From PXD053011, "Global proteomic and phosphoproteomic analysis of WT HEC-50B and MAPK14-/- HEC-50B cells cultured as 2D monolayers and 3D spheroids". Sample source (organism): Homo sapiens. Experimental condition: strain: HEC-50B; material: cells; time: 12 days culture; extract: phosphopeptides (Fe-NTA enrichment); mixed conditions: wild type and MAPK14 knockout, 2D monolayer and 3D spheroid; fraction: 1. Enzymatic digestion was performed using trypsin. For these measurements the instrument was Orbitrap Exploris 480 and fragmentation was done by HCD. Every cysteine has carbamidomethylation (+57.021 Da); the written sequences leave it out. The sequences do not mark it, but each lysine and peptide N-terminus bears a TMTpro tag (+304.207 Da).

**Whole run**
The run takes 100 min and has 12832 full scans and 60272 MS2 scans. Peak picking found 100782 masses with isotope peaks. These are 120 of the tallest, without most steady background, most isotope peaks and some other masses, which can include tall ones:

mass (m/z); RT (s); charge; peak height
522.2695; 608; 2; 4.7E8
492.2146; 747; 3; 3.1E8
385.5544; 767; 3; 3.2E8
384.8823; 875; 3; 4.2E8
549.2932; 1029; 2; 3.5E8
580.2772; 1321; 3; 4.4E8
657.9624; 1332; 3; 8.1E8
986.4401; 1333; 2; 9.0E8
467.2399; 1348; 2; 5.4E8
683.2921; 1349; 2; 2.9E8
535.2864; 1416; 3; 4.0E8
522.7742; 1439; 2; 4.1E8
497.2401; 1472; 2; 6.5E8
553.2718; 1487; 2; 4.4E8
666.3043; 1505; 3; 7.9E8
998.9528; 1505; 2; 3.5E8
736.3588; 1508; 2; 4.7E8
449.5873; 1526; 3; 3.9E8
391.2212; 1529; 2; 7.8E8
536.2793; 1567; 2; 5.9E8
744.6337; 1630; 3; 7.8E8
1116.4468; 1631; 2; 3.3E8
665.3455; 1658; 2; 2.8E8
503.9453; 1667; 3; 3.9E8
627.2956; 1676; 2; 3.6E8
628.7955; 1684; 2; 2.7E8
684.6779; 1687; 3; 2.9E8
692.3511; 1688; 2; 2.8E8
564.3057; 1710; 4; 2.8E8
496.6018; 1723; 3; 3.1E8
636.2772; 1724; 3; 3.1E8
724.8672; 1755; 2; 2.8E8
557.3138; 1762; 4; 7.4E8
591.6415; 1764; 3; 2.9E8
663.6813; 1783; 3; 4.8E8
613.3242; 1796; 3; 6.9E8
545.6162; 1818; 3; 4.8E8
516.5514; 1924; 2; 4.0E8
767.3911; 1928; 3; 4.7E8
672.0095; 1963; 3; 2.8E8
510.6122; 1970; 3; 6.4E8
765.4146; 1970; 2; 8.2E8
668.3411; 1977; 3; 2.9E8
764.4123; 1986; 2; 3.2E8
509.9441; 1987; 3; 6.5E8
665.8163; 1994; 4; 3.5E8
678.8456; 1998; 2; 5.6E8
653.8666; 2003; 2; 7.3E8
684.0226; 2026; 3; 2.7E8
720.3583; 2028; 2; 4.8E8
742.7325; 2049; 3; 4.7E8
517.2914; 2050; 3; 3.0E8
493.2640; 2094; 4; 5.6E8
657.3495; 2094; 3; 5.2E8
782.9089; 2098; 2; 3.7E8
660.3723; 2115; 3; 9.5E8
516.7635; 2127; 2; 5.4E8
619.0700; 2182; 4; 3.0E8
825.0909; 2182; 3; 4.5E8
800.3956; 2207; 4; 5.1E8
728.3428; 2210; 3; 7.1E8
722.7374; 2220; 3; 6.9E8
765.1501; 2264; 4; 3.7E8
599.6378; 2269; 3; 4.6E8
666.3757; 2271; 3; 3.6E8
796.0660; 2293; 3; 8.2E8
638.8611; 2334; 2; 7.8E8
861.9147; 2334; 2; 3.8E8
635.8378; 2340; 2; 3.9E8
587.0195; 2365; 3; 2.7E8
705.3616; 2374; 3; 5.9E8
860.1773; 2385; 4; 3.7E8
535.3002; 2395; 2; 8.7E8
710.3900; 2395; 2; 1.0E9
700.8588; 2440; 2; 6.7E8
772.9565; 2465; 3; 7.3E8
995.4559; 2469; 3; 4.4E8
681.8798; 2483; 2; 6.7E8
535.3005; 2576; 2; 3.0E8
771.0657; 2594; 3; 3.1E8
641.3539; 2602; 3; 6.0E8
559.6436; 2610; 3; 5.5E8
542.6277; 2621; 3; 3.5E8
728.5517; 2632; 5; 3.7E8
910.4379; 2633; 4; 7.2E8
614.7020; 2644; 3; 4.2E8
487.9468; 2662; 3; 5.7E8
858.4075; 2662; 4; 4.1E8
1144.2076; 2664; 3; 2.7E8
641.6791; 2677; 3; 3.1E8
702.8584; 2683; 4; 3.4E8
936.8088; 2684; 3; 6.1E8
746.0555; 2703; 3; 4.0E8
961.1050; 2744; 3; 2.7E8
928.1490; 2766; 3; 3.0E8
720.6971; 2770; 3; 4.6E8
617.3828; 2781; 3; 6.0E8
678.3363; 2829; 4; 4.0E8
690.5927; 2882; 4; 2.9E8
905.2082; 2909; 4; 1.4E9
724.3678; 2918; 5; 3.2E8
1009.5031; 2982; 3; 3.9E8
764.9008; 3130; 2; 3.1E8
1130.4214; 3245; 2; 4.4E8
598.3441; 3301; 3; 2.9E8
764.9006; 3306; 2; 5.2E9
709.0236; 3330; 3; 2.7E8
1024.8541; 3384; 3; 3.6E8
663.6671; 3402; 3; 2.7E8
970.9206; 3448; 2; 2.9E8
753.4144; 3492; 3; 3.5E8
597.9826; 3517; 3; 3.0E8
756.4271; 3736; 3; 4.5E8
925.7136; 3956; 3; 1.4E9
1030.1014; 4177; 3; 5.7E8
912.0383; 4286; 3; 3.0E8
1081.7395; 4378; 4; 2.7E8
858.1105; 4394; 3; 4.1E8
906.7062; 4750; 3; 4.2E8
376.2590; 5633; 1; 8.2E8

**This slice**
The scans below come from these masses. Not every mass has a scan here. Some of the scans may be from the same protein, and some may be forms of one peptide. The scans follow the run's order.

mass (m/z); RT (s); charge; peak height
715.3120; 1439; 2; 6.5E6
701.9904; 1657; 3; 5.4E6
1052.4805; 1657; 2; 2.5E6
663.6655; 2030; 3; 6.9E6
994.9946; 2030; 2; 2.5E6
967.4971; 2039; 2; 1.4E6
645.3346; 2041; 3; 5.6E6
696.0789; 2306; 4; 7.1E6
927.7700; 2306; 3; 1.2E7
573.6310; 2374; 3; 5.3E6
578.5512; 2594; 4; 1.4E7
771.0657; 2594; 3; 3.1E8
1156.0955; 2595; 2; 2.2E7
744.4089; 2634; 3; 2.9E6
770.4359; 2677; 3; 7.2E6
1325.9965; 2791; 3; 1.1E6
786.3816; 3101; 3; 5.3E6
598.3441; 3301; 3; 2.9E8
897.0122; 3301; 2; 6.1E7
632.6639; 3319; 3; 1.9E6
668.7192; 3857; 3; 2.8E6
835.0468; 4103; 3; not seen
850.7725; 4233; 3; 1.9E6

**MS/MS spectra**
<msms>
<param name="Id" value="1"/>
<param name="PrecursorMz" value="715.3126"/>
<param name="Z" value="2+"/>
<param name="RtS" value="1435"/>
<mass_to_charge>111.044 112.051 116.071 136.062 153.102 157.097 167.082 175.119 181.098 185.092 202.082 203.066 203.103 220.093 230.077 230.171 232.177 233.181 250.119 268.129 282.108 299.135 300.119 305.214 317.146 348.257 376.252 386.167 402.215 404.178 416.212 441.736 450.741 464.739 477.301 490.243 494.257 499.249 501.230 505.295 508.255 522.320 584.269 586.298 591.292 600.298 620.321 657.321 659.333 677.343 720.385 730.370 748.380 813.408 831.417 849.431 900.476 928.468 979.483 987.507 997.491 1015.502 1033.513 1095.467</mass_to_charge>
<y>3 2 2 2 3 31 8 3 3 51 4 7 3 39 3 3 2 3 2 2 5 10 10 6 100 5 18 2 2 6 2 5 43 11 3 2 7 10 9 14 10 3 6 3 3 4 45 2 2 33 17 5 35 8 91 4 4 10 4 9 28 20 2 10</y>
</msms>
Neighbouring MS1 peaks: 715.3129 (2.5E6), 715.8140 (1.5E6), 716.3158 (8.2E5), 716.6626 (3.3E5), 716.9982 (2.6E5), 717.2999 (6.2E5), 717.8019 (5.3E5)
Explained peaks: 220.093 (y_2 +SN), 317.146 (y_3 +P), 404.178 (y_4 +S), 501.230 (y_5 +P), 376.252 (b_1 +A), 505.295 (b_2 +E), 620.321 (b_3 +D), 677.343 (b_4 +G), 748.380 (b_5 +A), 202.082 (y_2-H2O), 203.066 (y_2-NH3), 299.135 (y_3-H2O), 300.119 (y_3-NH3), 386.167 (y_4-H2O), 584.269 (y_6-H3PO4), 659.333 (b_4-H2O), 730.370 (b_5-H2O), 831.417 (b_6-H3PO4), 928.468 (b_7-H3PO4), 1015.502 (b_8-H3PO4), 1095.467 (b_8-H2O), 348.257 (a_1), 477.301 (a_2), 720.385 (a_5), 157.097 (int(PS-CO)), 167.082 (int(PS-H2O)), 185.092 (int(PS)), 305.214 (whole tag)
Best hit: AEDGAT[+79.9663]PSPSN [99%]

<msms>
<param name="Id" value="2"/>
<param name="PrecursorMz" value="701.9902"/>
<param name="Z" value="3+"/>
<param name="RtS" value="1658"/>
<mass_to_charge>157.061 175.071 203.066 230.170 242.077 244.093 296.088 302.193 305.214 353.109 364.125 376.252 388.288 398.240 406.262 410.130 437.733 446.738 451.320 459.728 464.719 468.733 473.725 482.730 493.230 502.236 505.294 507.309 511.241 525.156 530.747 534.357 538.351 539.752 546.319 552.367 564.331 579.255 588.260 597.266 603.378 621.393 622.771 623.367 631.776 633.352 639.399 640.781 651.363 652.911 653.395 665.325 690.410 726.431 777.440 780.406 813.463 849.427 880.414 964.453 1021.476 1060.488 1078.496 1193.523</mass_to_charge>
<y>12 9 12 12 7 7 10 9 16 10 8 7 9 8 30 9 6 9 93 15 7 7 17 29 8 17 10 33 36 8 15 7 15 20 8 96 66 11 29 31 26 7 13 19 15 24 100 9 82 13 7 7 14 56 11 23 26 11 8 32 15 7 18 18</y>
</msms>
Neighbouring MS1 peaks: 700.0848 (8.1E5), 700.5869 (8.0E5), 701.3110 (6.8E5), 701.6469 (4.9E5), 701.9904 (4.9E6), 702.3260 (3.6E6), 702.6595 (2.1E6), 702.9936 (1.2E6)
Explained peaks: 451.320 (y_1 +K), 552.367 (y_2 +T), 639.399 (y_3 +S), 726.431 (y_4 +S), 813.463 (y_5 +S), 406.262 (b_1 +T), 507.309 (b_2 +T), 564.331 (b_3 +G), 651.363 (b_4 +S), 780.406 (b_5 +E), 534.357 (y_2-H2O), 621.393 (y_3-H2O), 546.319 (b_3-H2O), 633.352 (b_4-H2O), 849.427 (b_6-H3PO4), 964.453 (b_7-H3PO4), 1021.476 (b_8-H3PO4), 1078.496 (b_9-H3PO4), 1193.523 (b_10-H3PO4), 623.367 (a_4), 157.061 (int(SS-H2O)), 175.071 (int(SS)), 203.066 (int(DS)), 305.214 (whole tag)
Best hit: TTGSES[+79.9663]DGGDSSSTK [99%]

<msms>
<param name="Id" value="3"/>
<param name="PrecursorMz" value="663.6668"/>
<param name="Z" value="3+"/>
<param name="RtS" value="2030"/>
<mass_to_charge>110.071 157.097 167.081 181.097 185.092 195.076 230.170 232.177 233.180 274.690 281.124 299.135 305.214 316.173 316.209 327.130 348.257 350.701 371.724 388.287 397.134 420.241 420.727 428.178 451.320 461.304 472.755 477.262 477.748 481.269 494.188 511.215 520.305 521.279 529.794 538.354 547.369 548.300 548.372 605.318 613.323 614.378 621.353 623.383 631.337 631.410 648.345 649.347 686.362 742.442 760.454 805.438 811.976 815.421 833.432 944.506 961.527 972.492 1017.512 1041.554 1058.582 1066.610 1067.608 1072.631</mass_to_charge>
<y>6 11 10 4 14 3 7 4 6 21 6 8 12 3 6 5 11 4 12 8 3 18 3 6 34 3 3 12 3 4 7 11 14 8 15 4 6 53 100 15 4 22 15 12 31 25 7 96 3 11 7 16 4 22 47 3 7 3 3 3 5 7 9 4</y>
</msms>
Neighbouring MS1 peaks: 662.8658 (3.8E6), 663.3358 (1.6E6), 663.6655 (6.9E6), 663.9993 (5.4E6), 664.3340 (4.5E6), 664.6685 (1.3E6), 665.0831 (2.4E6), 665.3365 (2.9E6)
Explained peaks: 451.320 (y_1 +K), 548.372 (y_2 +P), 274.690 (y_2++), 420.241 (b_1 +D), 477.262 (b_2 +G), 548.300 (b_3 +A), 649.347 (b_4 +T), 833.432 (b_6 +PS), 1017.512 (b_8 +PS), 631.410 (y_3-H3PO4), 316.209 (y_3-H3PO4++), 760.454 (y_4-H3PO4), 961.527 (y_6-H3PO4), 481.269 (y_6-H3PO4++), 1058.582 (y_7-H3PO4), 529.794 (y_7-H3PO4++), 631.337 (b_4-H2O), 815.421 (b_6-H2O), 520.305 (a_3), 621.353 (a_4), 805.438 (a_6), 157.097 (int(PS-CO)), 167.081 (int(PS-H2O)), 185.092 (int(PS)), 281.124 (int(PSN-H2O)), 299.135 (int(PSN)), 428.178 (int(PSNE)), 305.214 (whole tag)
Best hit: DGATPSPSNET[+79.9663]PK [99%]

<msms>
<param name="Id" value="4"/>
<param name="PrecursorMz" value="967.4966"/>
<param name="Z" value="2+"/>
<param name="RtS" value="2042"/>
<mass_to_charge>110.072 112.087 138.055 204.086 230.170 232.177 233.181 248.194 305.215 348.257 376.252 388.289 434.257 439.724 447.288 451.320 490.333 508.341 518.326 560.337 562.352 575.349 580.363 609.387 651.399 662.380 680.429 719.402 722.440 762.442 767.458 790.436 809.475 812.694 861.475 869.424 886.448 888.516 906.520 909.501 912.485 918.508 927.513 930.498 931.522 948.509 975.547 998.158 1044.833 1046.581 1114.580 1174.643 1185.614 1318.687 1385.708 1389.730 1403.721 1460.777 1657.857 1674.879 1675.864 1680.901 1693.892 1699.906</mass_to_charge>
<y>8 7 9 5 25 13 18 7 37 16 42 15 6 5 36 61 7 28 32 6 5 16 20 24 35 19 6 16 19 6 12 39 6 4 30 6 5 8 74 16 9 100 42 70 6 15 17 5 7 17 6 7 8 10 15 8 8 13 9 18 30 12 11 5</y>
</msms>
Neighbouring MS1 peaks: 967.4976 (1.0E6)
Explained peaks: 451.320 (y_1 +K), 580.363 (y_2 +E), 651.399 (y_3 +A), 722.440 (y_4 +A), 809.475 (y_5 +S), 906.520 (y_6 +P), 376.252 (b_1 +A), 447.288 (b_2 +A), 518.326 (b_3 +A), 575.349 (b_4 +G), 662.380 (b_5 +S), 719.402 (b_6 +G), 790.436 (b_7 +A), 861.475 (b_8 +A), 562.352 (y_2-H2O), 888.516 (y_6-H2O), 975.547 (y_7-H3PO4), 1046.581 (y_8-H3PO4), 1174.643 (y_10-H3PO4), 1318.687 (y_12-H3PO4), 1389.730 (y_13-H3PO4), 1460.777 (y_14-H3PO4), 930.498 (b_9-H3PO4), 1114.580 (b_11-H3PO4), 1185.614 (b_12-H3PO4), 1385.708 (b_14-H3PO4), 348.257 (a_1), 490.333 (a_3), 762.442 (a_7), 918.508 (parent-H3PO4++), 305.215 (whole tag)
Best hit: AAAGSGAAS[+79.9663]PSAAEK [98%]

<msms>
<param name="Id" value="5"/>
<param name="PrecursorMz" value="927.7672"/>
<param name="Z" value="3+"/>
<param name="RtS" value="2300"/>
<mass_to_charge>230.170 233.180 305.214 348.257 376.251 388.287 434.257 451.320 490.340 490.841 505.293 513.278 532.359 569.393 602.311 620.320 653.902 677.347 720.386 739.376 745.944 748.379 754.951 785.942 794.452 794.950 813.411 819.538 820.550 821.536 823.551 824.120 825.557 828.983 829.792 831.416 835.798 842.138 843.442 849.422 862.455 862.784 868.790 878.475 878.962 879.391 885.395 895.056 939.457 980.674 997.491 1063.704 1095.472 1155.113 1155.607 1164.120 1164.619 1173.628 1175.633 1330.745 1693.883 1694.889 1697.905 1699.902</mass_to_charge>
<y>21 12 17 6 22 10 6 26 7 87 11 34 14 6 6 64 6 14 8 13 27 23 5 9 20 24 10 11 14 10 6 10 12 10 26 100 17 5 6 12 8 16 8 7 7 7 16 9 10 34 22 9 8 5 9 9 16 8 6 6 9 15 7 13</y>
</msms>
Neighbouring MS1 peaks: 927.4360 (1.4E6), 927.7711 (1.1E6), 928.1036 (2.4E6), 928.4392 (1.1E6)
Compared with scan 1, this peptide measures about 1351.67 Da heavier. Shared peaks include scan 1's b_1, b_2, b_3, b_4 and b_5.
Explained peaks: 451.320 (y_1 +K), 980.674 (y_3 +PK), 490.841 (y_3++), 376.251 (b_1 +A), 505.293 (b_2 +E), 620.320 (b_3 +D), 677.347 (b_4 +G), 748.379 (b_5 +A), 1063.704 (y_4-H3PO4), 532.359 (y_4-H3PO4++), 653.902 (y_6-H3PO4++), 745.944 (y_8-H3PO4++), 602.311 (b_3-H2O), 831.416 (b_6-H3PO4), 1095.472 (b_8-H3PO4), 348.257 (a_1), 720.386 (a_5), 305.214 (whole tag)
Best hit: AEDGAT[+79.9663]PS[+79.9663]PSNET[+79.9663]PKK [95%]

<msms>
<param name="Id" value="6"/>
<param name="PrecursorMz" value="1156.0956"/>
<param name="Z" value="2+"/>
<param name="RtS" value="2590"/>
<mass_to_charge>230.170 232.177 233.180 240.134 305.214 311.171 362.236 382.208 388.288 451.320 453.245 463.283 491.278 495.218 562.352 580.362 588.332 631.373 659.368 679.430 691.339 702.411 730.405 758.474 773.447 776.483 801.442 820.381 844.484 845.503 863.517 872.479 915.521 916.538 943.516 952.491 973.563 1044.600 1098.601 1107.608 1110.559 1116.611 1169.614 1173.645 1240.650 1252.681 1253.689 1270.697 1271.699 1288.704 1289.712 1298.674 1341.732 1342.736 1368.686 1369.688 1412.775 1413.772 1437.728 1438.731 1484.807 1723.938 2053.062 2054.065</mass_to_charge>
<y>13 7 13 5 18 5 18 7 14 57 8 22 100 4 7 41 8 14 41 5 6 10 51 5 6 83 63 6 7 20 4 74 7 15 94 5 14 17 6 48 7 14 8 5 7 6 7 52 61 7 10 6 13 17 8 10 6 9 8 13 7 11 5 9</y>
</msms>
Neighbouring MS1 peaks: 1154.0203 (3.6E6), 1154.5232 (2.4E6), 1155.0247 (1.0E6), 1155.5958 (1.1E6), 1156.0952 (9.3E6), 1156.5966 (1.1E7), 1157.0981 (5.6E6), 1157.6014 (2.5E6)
Explained peaks: 451.320 (y_1 +K), 580.362 (y_2 +E), 679.430 (y_3 +V), 776.483 (y_4 +P), 362.236 (b_1 +G), 491.278 (b_2 +E), 588.332 (b_3 +P), 659.368 (b_4 +A), 730.405 (b_5 +A), 801.442 (b_6 +A), 872.479 (b_7 +A), 943.516 (b_8 +A), 1169.614 (b_10 +PE), 1240.650 (b_11 +A), 562.352 (y_2-H2O), 758.474 (y_4-H2O), 845.503 (y_5-H3PO4), 916.538 (y_6-H3PO4), 973.563 (y_7-H3PO4), 1044.600 (y_8-H3PO4), 1173.645 (y_9-H3PO4), 1270.697 (y_10-H3PO4), 1341.732 (y_11-H3PO4), 1412.775 (y_12-H3PO4), 1437.728 (b_14-H3PO4), 463.283 (a_2), 631.373 (a_4), 702.411 (a_5), 773.447 (a_6), 844.484 (a_7), 915.521 (a_8), 240.134 (int(PAA)), 311.171 (int(PAAA)), 382.208 (int(PAAAA)), 453.245 (int(PAAAAA)), 305.214 (whole tag), 1271.699 (y_10-H3PO4 M+1), 1342.736 (y_11-H3PO4 M+1), 1413.772 (y_12-H3PO4 M+1), 1438.731 (b_14-H3PO4 M+1)
Best hit: GEPAAAAAPEAGAS[+79.9663]PVEK [99%]

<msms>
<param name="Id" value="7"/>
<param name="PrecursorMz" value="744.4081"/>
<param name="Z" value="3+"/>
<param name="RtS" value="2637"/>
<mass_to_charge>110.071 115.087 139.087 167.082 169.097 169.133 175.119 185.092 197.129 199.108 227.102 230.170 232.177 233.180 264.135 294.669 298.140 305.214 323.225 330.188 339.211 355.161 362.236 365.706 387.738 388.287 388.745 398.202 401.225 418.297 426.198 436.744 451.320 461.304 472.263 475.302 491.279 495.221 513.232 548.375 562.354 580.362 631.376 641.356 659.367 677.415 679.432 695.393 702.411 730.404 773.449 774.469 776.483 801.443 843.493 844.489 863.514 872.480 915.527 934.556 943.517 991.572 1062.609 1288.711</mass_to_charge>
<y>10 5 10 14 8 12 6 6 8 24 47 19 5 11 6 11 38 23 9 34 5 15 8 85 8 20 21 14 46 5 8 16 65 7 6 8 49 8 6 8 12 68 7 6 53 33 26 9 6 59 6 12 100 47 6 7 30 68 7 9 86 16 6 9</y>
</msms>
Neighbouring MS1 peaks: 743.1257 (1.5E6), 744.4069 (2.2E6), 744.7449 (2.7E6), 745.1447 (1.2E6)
Against scan 6, the neutral mass is about 79.97 Da lighter. The peaks in common include that scan's b_5, b_6, b_7, b_8, y_1, y_2, y_3 and y_4.
Explained peaks: 451.320 (y_1 +K), 580.362 (y_2 +E), 679.432 (y_3 +V), 776.483 (y_4 +P), 388.745 (y_4++), 863.514 (y_5 +S), 934.556 (y_6 +A), 991.572 (y_7 +G), 1062.609 (y_8 +A), 1288.711 (y_10 +PE), 362.236 (b_1 +G), 491.279 (b_2 +E), 659.367 (b_4 +PA), 730.404 (b_5 +A), 801.443 (b_6 +A), 872.480 (b_7 +A), 943.517 (b_8 +A), 562.354 (y_2-H2O), 641.356 (b_4-H2O), 631.376 (a_4), 702.411 (a_5), 773.449 (a_6), 844.489 (a_7), 915.527 (a_8), 167.082 (int(SP-H2O)), 169.097 (int(PA)), 169.133 (int(PV-CO)), 185.092 (int(SP)), 197.129 (int(PV)), 199.108 (int(EP-CO)), 227.102 (int(EP)), 298.140 (int(EPA)), 355.161 (int(PEAG)), 426.198 (int(PEAGA)), 513.232 (int(PEAGAS)), 305.214 (whole tag)
Best hit: GEPAAAAAPEAGASPVEK [99%]

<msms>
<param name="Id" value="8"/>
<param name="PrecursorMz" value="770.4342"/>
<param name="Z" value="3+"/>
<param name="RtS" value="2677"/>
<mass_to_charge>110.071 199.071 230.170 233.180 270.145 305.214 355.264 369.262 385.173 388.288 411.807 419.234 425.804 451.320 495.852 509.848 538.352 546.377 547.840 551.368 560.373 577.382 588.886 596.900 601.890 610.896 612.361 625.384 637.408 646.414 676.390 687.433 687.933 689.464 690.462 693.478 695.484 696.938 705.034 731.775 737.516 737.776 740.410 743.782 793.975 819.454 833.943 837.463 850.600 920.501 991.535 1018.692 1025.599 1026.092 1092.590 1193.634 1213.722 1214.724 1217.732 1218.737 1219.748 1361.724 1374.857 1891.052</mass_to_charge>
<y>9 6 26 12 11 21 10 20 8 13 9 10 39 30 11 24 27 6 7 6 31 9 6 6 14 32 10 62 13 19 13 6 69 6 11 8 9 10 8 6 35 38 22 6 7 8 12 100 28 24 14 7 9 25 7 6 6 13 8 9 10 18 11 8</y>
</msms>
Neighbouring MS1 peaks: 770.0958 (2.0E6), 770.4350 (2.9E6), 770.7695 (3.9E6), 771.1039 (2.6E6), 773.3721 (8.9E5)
Explained peaks: 451.320 (y_1 +K), 538.352 (y_2 +S), 625.384 (y_3 +S), 740.410 (y_4 +D), 837.463 (y_5 +P), 419.234 (y_5++), 737.516 (b_1 +K), 369.262 (b_1++), 850.600 (b_2 +L), 425.804 (b_2++), 1018.692 (b_4 +PA), 509.848 (b_4++), 560.373 (b_5++ +T), 610.896 (b_6++ +T), 646.414 (b_7++ +A), 819.454 (y_5-H2O), 920.501 (y_6-H3PO4), 991.535 (y_7-H3PO4), 1092.590 (y_8-H3PO4), 1193.634 (y_9-H3PO4), 1361.724 (y_11-H3PO4), 551.368 (b_5-H2O++), 601.890 (b_6-H2O++), 637.408 (b_7-H2O++), 1374.857 (b_8-H3PO4), 687.933 (b_8-H3PO4++), 793.975 (b_10-H3PO4++), 737.776 (parent-H3PO4+++), 270.145 (int(PAT)), 305.214 (whole tag)
Best hit: KLPATTAT[+79.9663]PDSSK [99%]

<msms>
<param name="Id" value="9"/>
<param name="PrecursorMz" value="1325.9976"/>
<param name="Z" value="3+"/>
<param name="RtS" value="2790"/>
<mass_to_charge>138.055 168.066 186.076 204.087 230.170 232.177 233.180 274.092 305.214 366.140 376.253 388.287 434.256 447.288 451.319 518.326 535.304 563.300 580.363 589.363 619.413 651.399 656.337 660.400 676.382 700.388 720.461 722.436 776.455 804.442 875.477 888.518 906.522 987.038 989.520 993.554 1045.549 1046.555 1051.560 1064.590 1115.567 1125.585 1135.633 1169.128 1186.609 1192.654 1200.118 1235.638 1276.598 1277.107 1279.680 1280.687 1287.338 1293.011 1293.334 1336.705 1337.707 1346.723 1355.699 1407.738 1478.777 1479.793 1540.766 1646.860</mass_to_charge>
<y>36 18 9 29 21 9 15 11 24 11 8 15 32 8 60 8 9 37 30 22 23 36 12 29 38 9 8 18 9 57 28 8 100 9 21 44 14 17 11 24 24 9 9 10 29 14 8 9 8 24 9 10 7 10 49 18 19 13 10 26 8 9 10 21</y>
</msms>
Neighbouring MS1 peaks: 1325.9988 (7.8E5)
Explained peaks: 451.319 (y_1 +K), 580.363 (y_2 +E), 651.399 (y_3 +A), 722.436 (y_4 +A), 906.522 (y_6 +PS), 993.554 (y_7 +S), 1064.590 (y_8 +A), 1135.633 (y_9 +A), 1192.654 (y_10 +G), 1279.680 (y_11 +S), 1336.705 (y_12 +G), 1407.738 (y_13 +A), 1478.777 (y_14 +A), 1646.860 (y_16 +PA), 1169.128 (y_19++ +KEE), 434.256 (b_1 +E), 563.300 (b_2 +E), 676.382 (b_3 +L), 804.442 (b_4 +Q), 875.477 (b_5 +A), 989.520 (b_6 +N), 888.518 (y_6-H2O), 1115.567 (b_8-H3PO4), 1186.609 (b_9-H3PO4), 1540.766 (b_13-H3PO4), 987.038 (b_14-H3PO4++), 1051.560 (b_15-H3PO4++), 1200.118 (b_18-H3PO4++), 1235.638 (b_19-H3PO4++), 535.304 (a_2), 1293.011 (parent-H3PO4+++), 305.214 (whole tag), 1280.687 (y_11 M+1), 1337.707 (y_12 M+1), 1479.793 (y_14 M+1)
Best hit: EELQANGS[+79.9663]APAADKEEPAAAGSGAASPSAAEK at M+1 [99%]

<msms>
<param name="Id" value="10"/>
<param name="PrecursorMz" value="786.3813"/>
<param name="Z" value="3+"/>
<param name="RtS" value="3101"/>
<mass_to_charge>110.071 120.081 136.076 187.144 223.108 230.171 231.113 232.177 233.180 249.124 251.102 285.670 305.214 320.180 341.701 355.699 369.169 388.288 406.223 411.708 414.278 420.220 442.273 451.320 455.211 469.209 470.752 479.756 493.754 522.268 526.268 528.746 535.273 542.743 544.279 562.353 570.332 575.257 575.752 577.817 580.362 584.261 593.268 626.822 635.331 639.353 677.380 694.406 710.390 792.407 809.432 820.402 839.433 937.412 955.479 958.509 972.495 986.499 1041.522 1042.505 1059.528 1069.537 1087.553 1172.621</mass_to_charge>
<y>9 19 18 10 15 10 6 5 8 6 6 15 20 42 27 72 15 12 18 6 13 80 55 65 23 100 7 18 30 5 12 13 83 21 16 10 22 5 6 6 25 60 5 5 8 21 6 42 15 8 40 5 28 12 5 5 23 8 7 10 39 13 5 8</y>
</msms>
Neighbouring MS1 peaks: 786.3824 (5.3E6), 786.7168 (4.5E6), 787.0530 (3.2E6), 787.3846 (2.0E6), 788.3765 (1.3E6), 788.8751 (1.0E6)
Explained peaks: 451.320 (y_1 +K), 580.362 (y_2 +E), 694.406 (y_3 +N), 809.432 (y_4 +D), 972.495 (y_5 +Y), 1059.528 (y_6 +S), 1172.621 (y_7 +I), 442.273 (b_1 +H), 570.332 (b_2 +Q), 285.670 (b_2++), 369.169 (b_3++ +S[+79.9663]), 937.412 (b_5 +AE), 469.209 (b_5++), 542.743 (b_6++ +F), 593.268 (b_7++ +T), 562.353 (y_2-H2O), 677.380 (y_3-NH3), 792.407 (y_4-NH3), 1041.522 (y_6-H2O), 1042.505 (y_6-NH3), 639.353 (b_3-H3PO4), 320.180 (b_3-H3PO4++), 710.390 (b_4-H3PO4), 355.699 (b_4-H3PO4++), 839.433 (b_5-H3PO4), 420.220 (b_5-H3PO4++), 986.499 (b_6-H3PO4), 493.754 (b_6-H3PO4++), 1087.553 (b_7-H3PO4), 544.279 (b_7-H3PO4++), 584.261 (b_7-H2O++), 414.278 (a_1), 223.108 (int(SY-CO)), 231.113 (int(FT-H2O)), 249.124 (int(FT)), 251.102 (int(SY)), 110.071 (Imm-H), 120.081 (Imm-F), 136.076 (Imm-Y), 305.214 (whole tag)
Best hit: HQS[+79.9663]AEFTISYDNEK [99%]

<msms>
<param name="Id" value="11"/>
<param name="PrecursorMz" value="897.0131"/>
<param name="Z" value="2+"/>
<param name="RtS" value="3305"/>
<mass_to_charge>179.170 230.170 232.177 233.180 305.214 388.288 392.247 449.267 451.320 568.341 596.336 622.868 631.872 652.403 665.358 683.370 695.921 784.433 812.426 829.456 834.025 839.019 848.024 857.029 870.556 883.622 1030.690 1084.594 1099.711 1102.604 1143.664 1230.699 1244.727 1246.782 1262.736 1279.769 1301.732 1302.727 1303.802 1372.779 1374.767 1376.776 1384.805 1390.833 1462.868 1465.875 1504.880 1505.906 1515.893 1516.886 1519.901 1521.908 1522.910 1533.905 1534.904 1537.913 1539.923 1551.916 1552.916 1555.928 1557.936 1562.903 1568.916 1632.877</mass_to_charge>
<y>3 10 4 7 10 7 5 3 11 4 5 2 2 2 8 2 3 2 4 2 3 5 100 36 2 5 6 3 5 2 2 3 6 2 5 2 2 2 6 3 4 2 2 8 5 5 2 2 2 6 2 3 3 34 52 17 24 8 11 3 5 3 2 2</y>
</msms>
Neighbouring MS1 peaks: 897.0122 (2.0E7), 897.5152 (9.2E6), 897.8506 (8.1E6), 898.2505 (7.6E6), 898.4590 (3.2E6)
Explained peaks: 451.320 (y_1 +K), 883.622 (y_2 +K), 1030.690 (y_3 +F), 392.247 (b_1 +S), 449.267 (b_2 +G), 596.336 (b_3 +F), 1099.711 (y_4-H3PO4), 1246.782 (y_5-H3PO4), 1303.802 (y_6-H3PO4), 652.403 (y_6-H3PO4++), 665.358 (b_4-H3PO4), 812.426 (b_5-H3PO4), 1244.727 (b_6-H3PO4), 622.868 (b_6-H3PO4++), 568.341 (a_3), 848.024 (parent-H3PO4++), 305.214 (whole tag)
Best hit: SGFS[+79.9663]FKK [99%]

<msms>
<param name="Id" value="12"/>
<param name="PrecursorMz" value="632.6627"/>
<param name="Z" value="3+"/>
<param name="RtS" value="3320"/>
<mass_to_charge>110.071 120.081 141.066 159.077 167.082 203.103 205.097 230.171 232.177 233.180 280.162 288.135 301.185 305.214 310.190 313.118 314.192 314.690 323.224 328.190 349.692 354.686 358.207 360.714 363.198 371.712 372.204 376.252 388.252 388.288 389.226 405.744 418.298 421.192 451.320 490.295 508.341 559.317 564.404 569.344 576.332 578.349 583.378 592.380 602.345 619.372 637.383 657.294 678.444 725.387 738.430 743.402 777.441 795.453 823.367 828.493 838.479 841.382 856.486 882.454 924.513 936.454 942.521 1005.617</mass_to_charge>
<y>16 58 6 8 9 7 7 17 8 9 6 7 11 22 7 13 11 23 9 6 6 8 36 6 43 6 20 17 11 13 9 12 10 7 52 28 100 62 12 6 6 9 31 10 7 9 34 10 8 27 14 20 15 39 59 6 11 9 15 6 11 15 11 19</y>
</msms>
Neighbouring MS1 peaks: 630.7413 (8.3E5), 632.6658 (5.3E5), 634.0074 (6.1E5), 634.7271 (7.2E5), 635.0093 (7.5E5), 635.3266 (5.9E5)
Explained peaks: 451.320 (y_1 +K), 508.341 (y_2 +G), 637.383 (y_3 +E), 738.430 (y_4 +T), 795.453 (y_5 +G), 942.521 (y_6 +F), 376.252 (b_1 +A), 490.295 (b_2 +N), 657.294 (b_3 +S[+79.9663]), 841.382 (b_5 +PS), 619.372 (y_3-H2O), 310.190 (y_3-H2O++), 360.714 (y_4-H2O++), 777.441 (y_5-H2O), 389.226 (y_5-H2O++), 924.513 (y_6-H2O), 559.317 (b_3-H3PO4), 743.402 (b_5-H3PO4), 823.367 (b_5-H2O), 856.486 (b_6-H3PO4), 936.454 (b_6-H2O), 141.066 (int(GT-H2O)), 159.077 (int(GT)), 205.097 (int(FG)), 120.081 (Imm-F), 305.214 (whole tag)
Best hit: ANS[+79.9663]PSLFGTEGK [99%]

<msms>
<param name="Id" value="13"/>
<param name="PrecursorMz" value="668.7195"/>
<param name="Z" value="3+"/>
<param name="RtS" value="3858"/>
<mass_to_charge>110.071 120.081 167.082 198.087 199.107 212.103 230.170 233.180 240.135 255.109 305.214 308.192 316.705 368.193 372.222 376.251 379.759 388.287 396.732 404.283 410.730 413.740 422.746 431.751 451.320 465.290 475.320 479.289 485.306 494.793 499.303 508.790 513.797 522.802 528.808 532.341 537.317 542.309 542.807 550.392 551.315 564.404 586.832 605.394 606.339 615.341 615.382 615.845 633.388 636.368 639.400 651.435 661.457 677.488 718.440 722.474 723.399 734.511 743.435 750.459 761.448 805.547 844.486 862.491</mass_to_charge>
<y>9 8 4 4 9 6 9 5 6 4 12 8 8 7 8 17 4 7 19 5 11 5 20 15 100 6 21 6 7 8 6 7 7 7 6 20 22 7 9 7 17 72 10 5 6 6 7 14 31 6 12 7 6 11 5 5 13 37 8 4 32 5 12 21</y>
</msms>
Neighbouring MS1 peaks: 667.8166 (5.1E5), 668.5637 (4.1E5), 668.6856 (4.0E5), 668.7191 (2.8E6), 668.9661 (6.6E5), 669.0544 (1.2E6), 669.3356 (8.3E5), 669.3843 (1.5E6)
Explained peaks: 451.320 (y_1 +K), 564.404 (y_2 +L), 677.488 (y_3 +L), 734.511 (y_4 +G), 805.547 (y_5 +A), 376.251 (b_1 +A), 475.320 (b_2 +V), 532.341 (b_3 +G), 633.388 (b_4 +T), 761.448 (b_5 +Q), 862.491 (b_6 +T), 615.382 (b_4-H2O), 743.435 (b_5-H2O), 844.486 (b_6-H2O), 605.394 (a_4), 305.214 (whole tag)
Best hit: AVGTQTLS[+79.9663]GAGLLK [95%]; or AVGTQT[+79.9663]LSGAGLLK [5%]

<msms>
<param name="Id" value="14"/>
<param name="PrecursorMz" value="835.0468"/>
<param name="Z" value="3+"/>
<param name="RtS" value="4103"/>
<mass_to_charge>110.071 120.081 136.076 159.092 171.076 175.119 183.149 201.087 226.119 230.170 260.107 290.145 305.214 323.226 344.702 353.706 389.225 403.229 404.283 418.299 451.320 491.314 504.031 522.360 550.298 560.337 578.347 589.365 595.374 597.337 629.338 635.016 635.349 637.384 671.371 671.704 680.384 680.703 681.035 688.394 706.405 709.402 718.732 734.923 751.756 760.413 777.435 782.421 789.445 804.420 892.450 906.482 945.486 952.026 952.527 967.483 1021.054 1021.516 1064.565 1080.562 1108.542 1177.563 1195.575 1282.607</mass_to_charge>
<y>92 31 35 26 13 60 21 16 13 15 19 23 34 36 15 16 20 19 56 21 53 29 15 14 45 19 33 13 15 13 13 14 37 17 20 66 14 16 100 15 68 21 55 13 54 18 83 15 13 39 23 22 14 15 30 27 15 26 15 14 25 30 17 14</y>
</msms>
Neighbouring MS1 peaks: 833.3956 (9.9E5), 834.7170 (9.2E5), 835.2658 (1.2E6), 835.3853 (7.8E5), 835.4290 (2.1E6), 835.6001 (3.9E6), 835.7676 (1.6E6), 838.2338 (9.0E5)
Explained peaks: 175.119 (y_1 +R), 290.145 (y_2 +D), 403.229 (y_3 +I), 550.298 (y_4 +F), 892.450 (y_7 +DNL), 404.283 (b_1 +V), 491.314 (b_2 +S), 578.347 (b_3 +S), 706.405 (b_4 +Q), 777.435 (b_5 +A), 906.482 (b_6 +E), 1021.516 (b_7 +D), 1108.542 (y_9-H3PO4), 1195.575 (y_10-H3PO4), 1282.607 (y_11-H3PO4), 560.337 (b_3-H2O), 688.394 (b_4-H2O), 760.413 (b_5-NH3), 120.081 (Imm-F), 305.214 (whole tag)
Best hit: VSSQAEDTSSS[+79.9663]FDNLFIDR at M+1 [85%]; or VSSQAEDTSS[+79.9663]SFDNLFIDR at M+1 [10%]

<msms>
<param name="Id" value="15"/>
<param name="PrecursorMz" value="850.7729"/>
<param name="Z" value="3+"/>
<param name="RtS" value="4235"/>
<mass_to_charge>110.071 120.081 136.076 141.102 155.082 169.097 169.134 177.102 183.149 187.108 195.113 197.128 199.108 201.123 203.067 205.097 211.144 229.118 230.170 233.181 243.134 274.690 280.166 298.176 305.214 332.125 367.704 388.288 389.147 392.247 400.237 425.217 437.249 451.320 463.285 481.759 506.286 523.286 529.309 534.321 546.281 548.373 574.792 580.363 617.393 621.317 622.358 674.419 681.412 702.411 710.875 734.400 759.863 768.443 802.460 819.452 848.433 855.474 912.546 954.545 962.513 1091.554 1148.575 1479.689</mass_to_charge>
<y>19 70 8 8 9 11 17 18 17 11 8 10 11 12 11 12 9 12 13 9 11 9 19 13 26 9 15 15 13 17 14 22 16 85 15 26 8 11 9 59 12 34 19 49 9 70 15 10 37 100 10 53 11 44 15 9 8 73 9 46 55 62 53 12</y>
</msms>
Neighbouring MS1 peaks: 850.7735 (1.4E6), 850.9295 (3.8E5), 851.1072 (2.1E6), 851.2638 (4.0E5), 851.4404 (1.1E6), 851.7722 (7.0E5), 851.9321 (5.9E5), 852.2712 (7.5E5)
Explained peaks: 451.320 (y_1 +K), 580.363 (y_2 +E), 681.412 (y_3 +T), 768.443 (y_4 +S), 855.474 (y_5 +S), 954.545 (y_6 +V), 392.247 (b_1 +S), 506.286 (b_2 +N), 621.317 (b_3 +D), 734.400 (b_4 +I), 962.513 (b_6 +DL), 1091.554 (b_7 +E), 1148.575 (b_8 +G), 1479.689 (b_11-H2O), 169.097 (int(SV-H2O)), 177.102 (int(GF-CO)), 187.108 (int(SV)), 201.123 (int(DI-CO)), 203.067 (int(DS)), 205.097 (int(GF)), 229.118 (int(DI)), 243.134 (int(LE)), 120.081 (Imm-F), 305.214 (whole tag)
Best hit: SNDIDLEGFDSVVSSTEK [99%]

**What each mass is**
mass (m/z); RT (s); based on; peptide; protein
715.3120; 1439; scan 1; AEDGAT[+79.9663]PSPSN; MARCKS
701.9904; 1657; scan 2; TTGSES[+79.9663]DGGDSSSTK; SH3KBP1
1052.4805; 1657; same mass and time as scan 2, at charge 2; TTGSES[+79.9663]DGGDSSSTK; SH3KBP1
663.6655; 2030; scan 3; DGATPSPSNET[+79.9663]PK; MARCKS
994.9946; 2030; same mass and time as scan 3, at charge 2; DGATPSPSNET[+79.9663]PK; MARCKS
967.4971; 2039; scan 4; AAAGSGAAS[+79.9663]PSAAEK; MARCKS
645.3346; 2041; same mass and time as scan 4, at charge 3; AAAGSGAAS[+79.9663]PSAAEK; MARCKS
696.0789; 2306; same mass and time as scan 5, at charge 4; AEDGAT[+79.9663]PS[+79.9663]PSNET[+79.9663]PKK; MARCKS
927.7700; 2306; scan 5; AEDGAT[+79.9663]PS[+79.9663]PSNET[+79.9663]PKK; MARCKS
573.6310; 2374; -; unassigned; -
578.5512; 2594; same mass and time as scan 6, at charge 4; GEPAAAAAPEAGAS[+79.9663]PVEK; MARCKS
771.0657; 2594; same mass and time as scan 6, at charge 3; GEPAAAAAPEAGAS[+79.9663]PVEK; MARCKS
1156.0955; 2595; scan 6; GEPAAAAAPEAGAS[+79.9663]PVEK; MARCKS
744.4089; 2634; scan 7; GEPAAAAAPEAGASPVEK; MARCKS
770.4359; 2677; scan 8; KLPATTAT[+79.9663]PDSSK; SH3KBP1
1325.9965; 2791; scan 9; EELQANGS[+79.9663]APAADKEEPAAAGSGAASPSAAEK at M+1; MARCKS
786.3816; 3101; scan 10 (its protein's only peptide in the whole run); HQS[+79.9663]AEFTISYDNEK; DCBLD1 (rests on one peptide)
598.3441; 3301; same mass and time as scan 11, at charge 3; SGFS[+79.9663]FKK; MARCKS
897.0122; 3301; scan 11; SGFS[+79.9663]FKK; MARCKS
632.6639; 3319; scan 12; ANS[+79.9663]PSLFGTEGK; SH3KBP1
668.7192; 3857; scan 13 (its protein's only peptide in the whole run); AVGTQTLS[+79.9663]GAGLLK (site uncertain); SNX1 (rests on one peptide)
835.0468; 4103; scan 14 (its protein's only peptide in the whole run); VSSQAEDTSSS[+79.9663]FDNLFIDR at M+1 (site uncertain); POLR2M (rests on one peptide)
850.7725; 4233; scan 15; SNDIDLEGFDSVVSSTEK; SH3KBP1

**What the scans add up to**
- Scans 1, 3, 4, 5, 6, 7, 9 and 11: 7 peptides of Myristoylated alanine-rich C-kinase substrate (MARCKS, P29966). These scans cover residues 56-105, 138-153 and 167-173 of its 332 residues.
- Scans 2, 8, 12 and 15: 4 peptides of SH3 domain-containing kinase-binding protein 1 (SH3KBP1, Q96B97). These scans cover residues 178-192, 247-259, 458-475 and 585-596 of its 665 residues.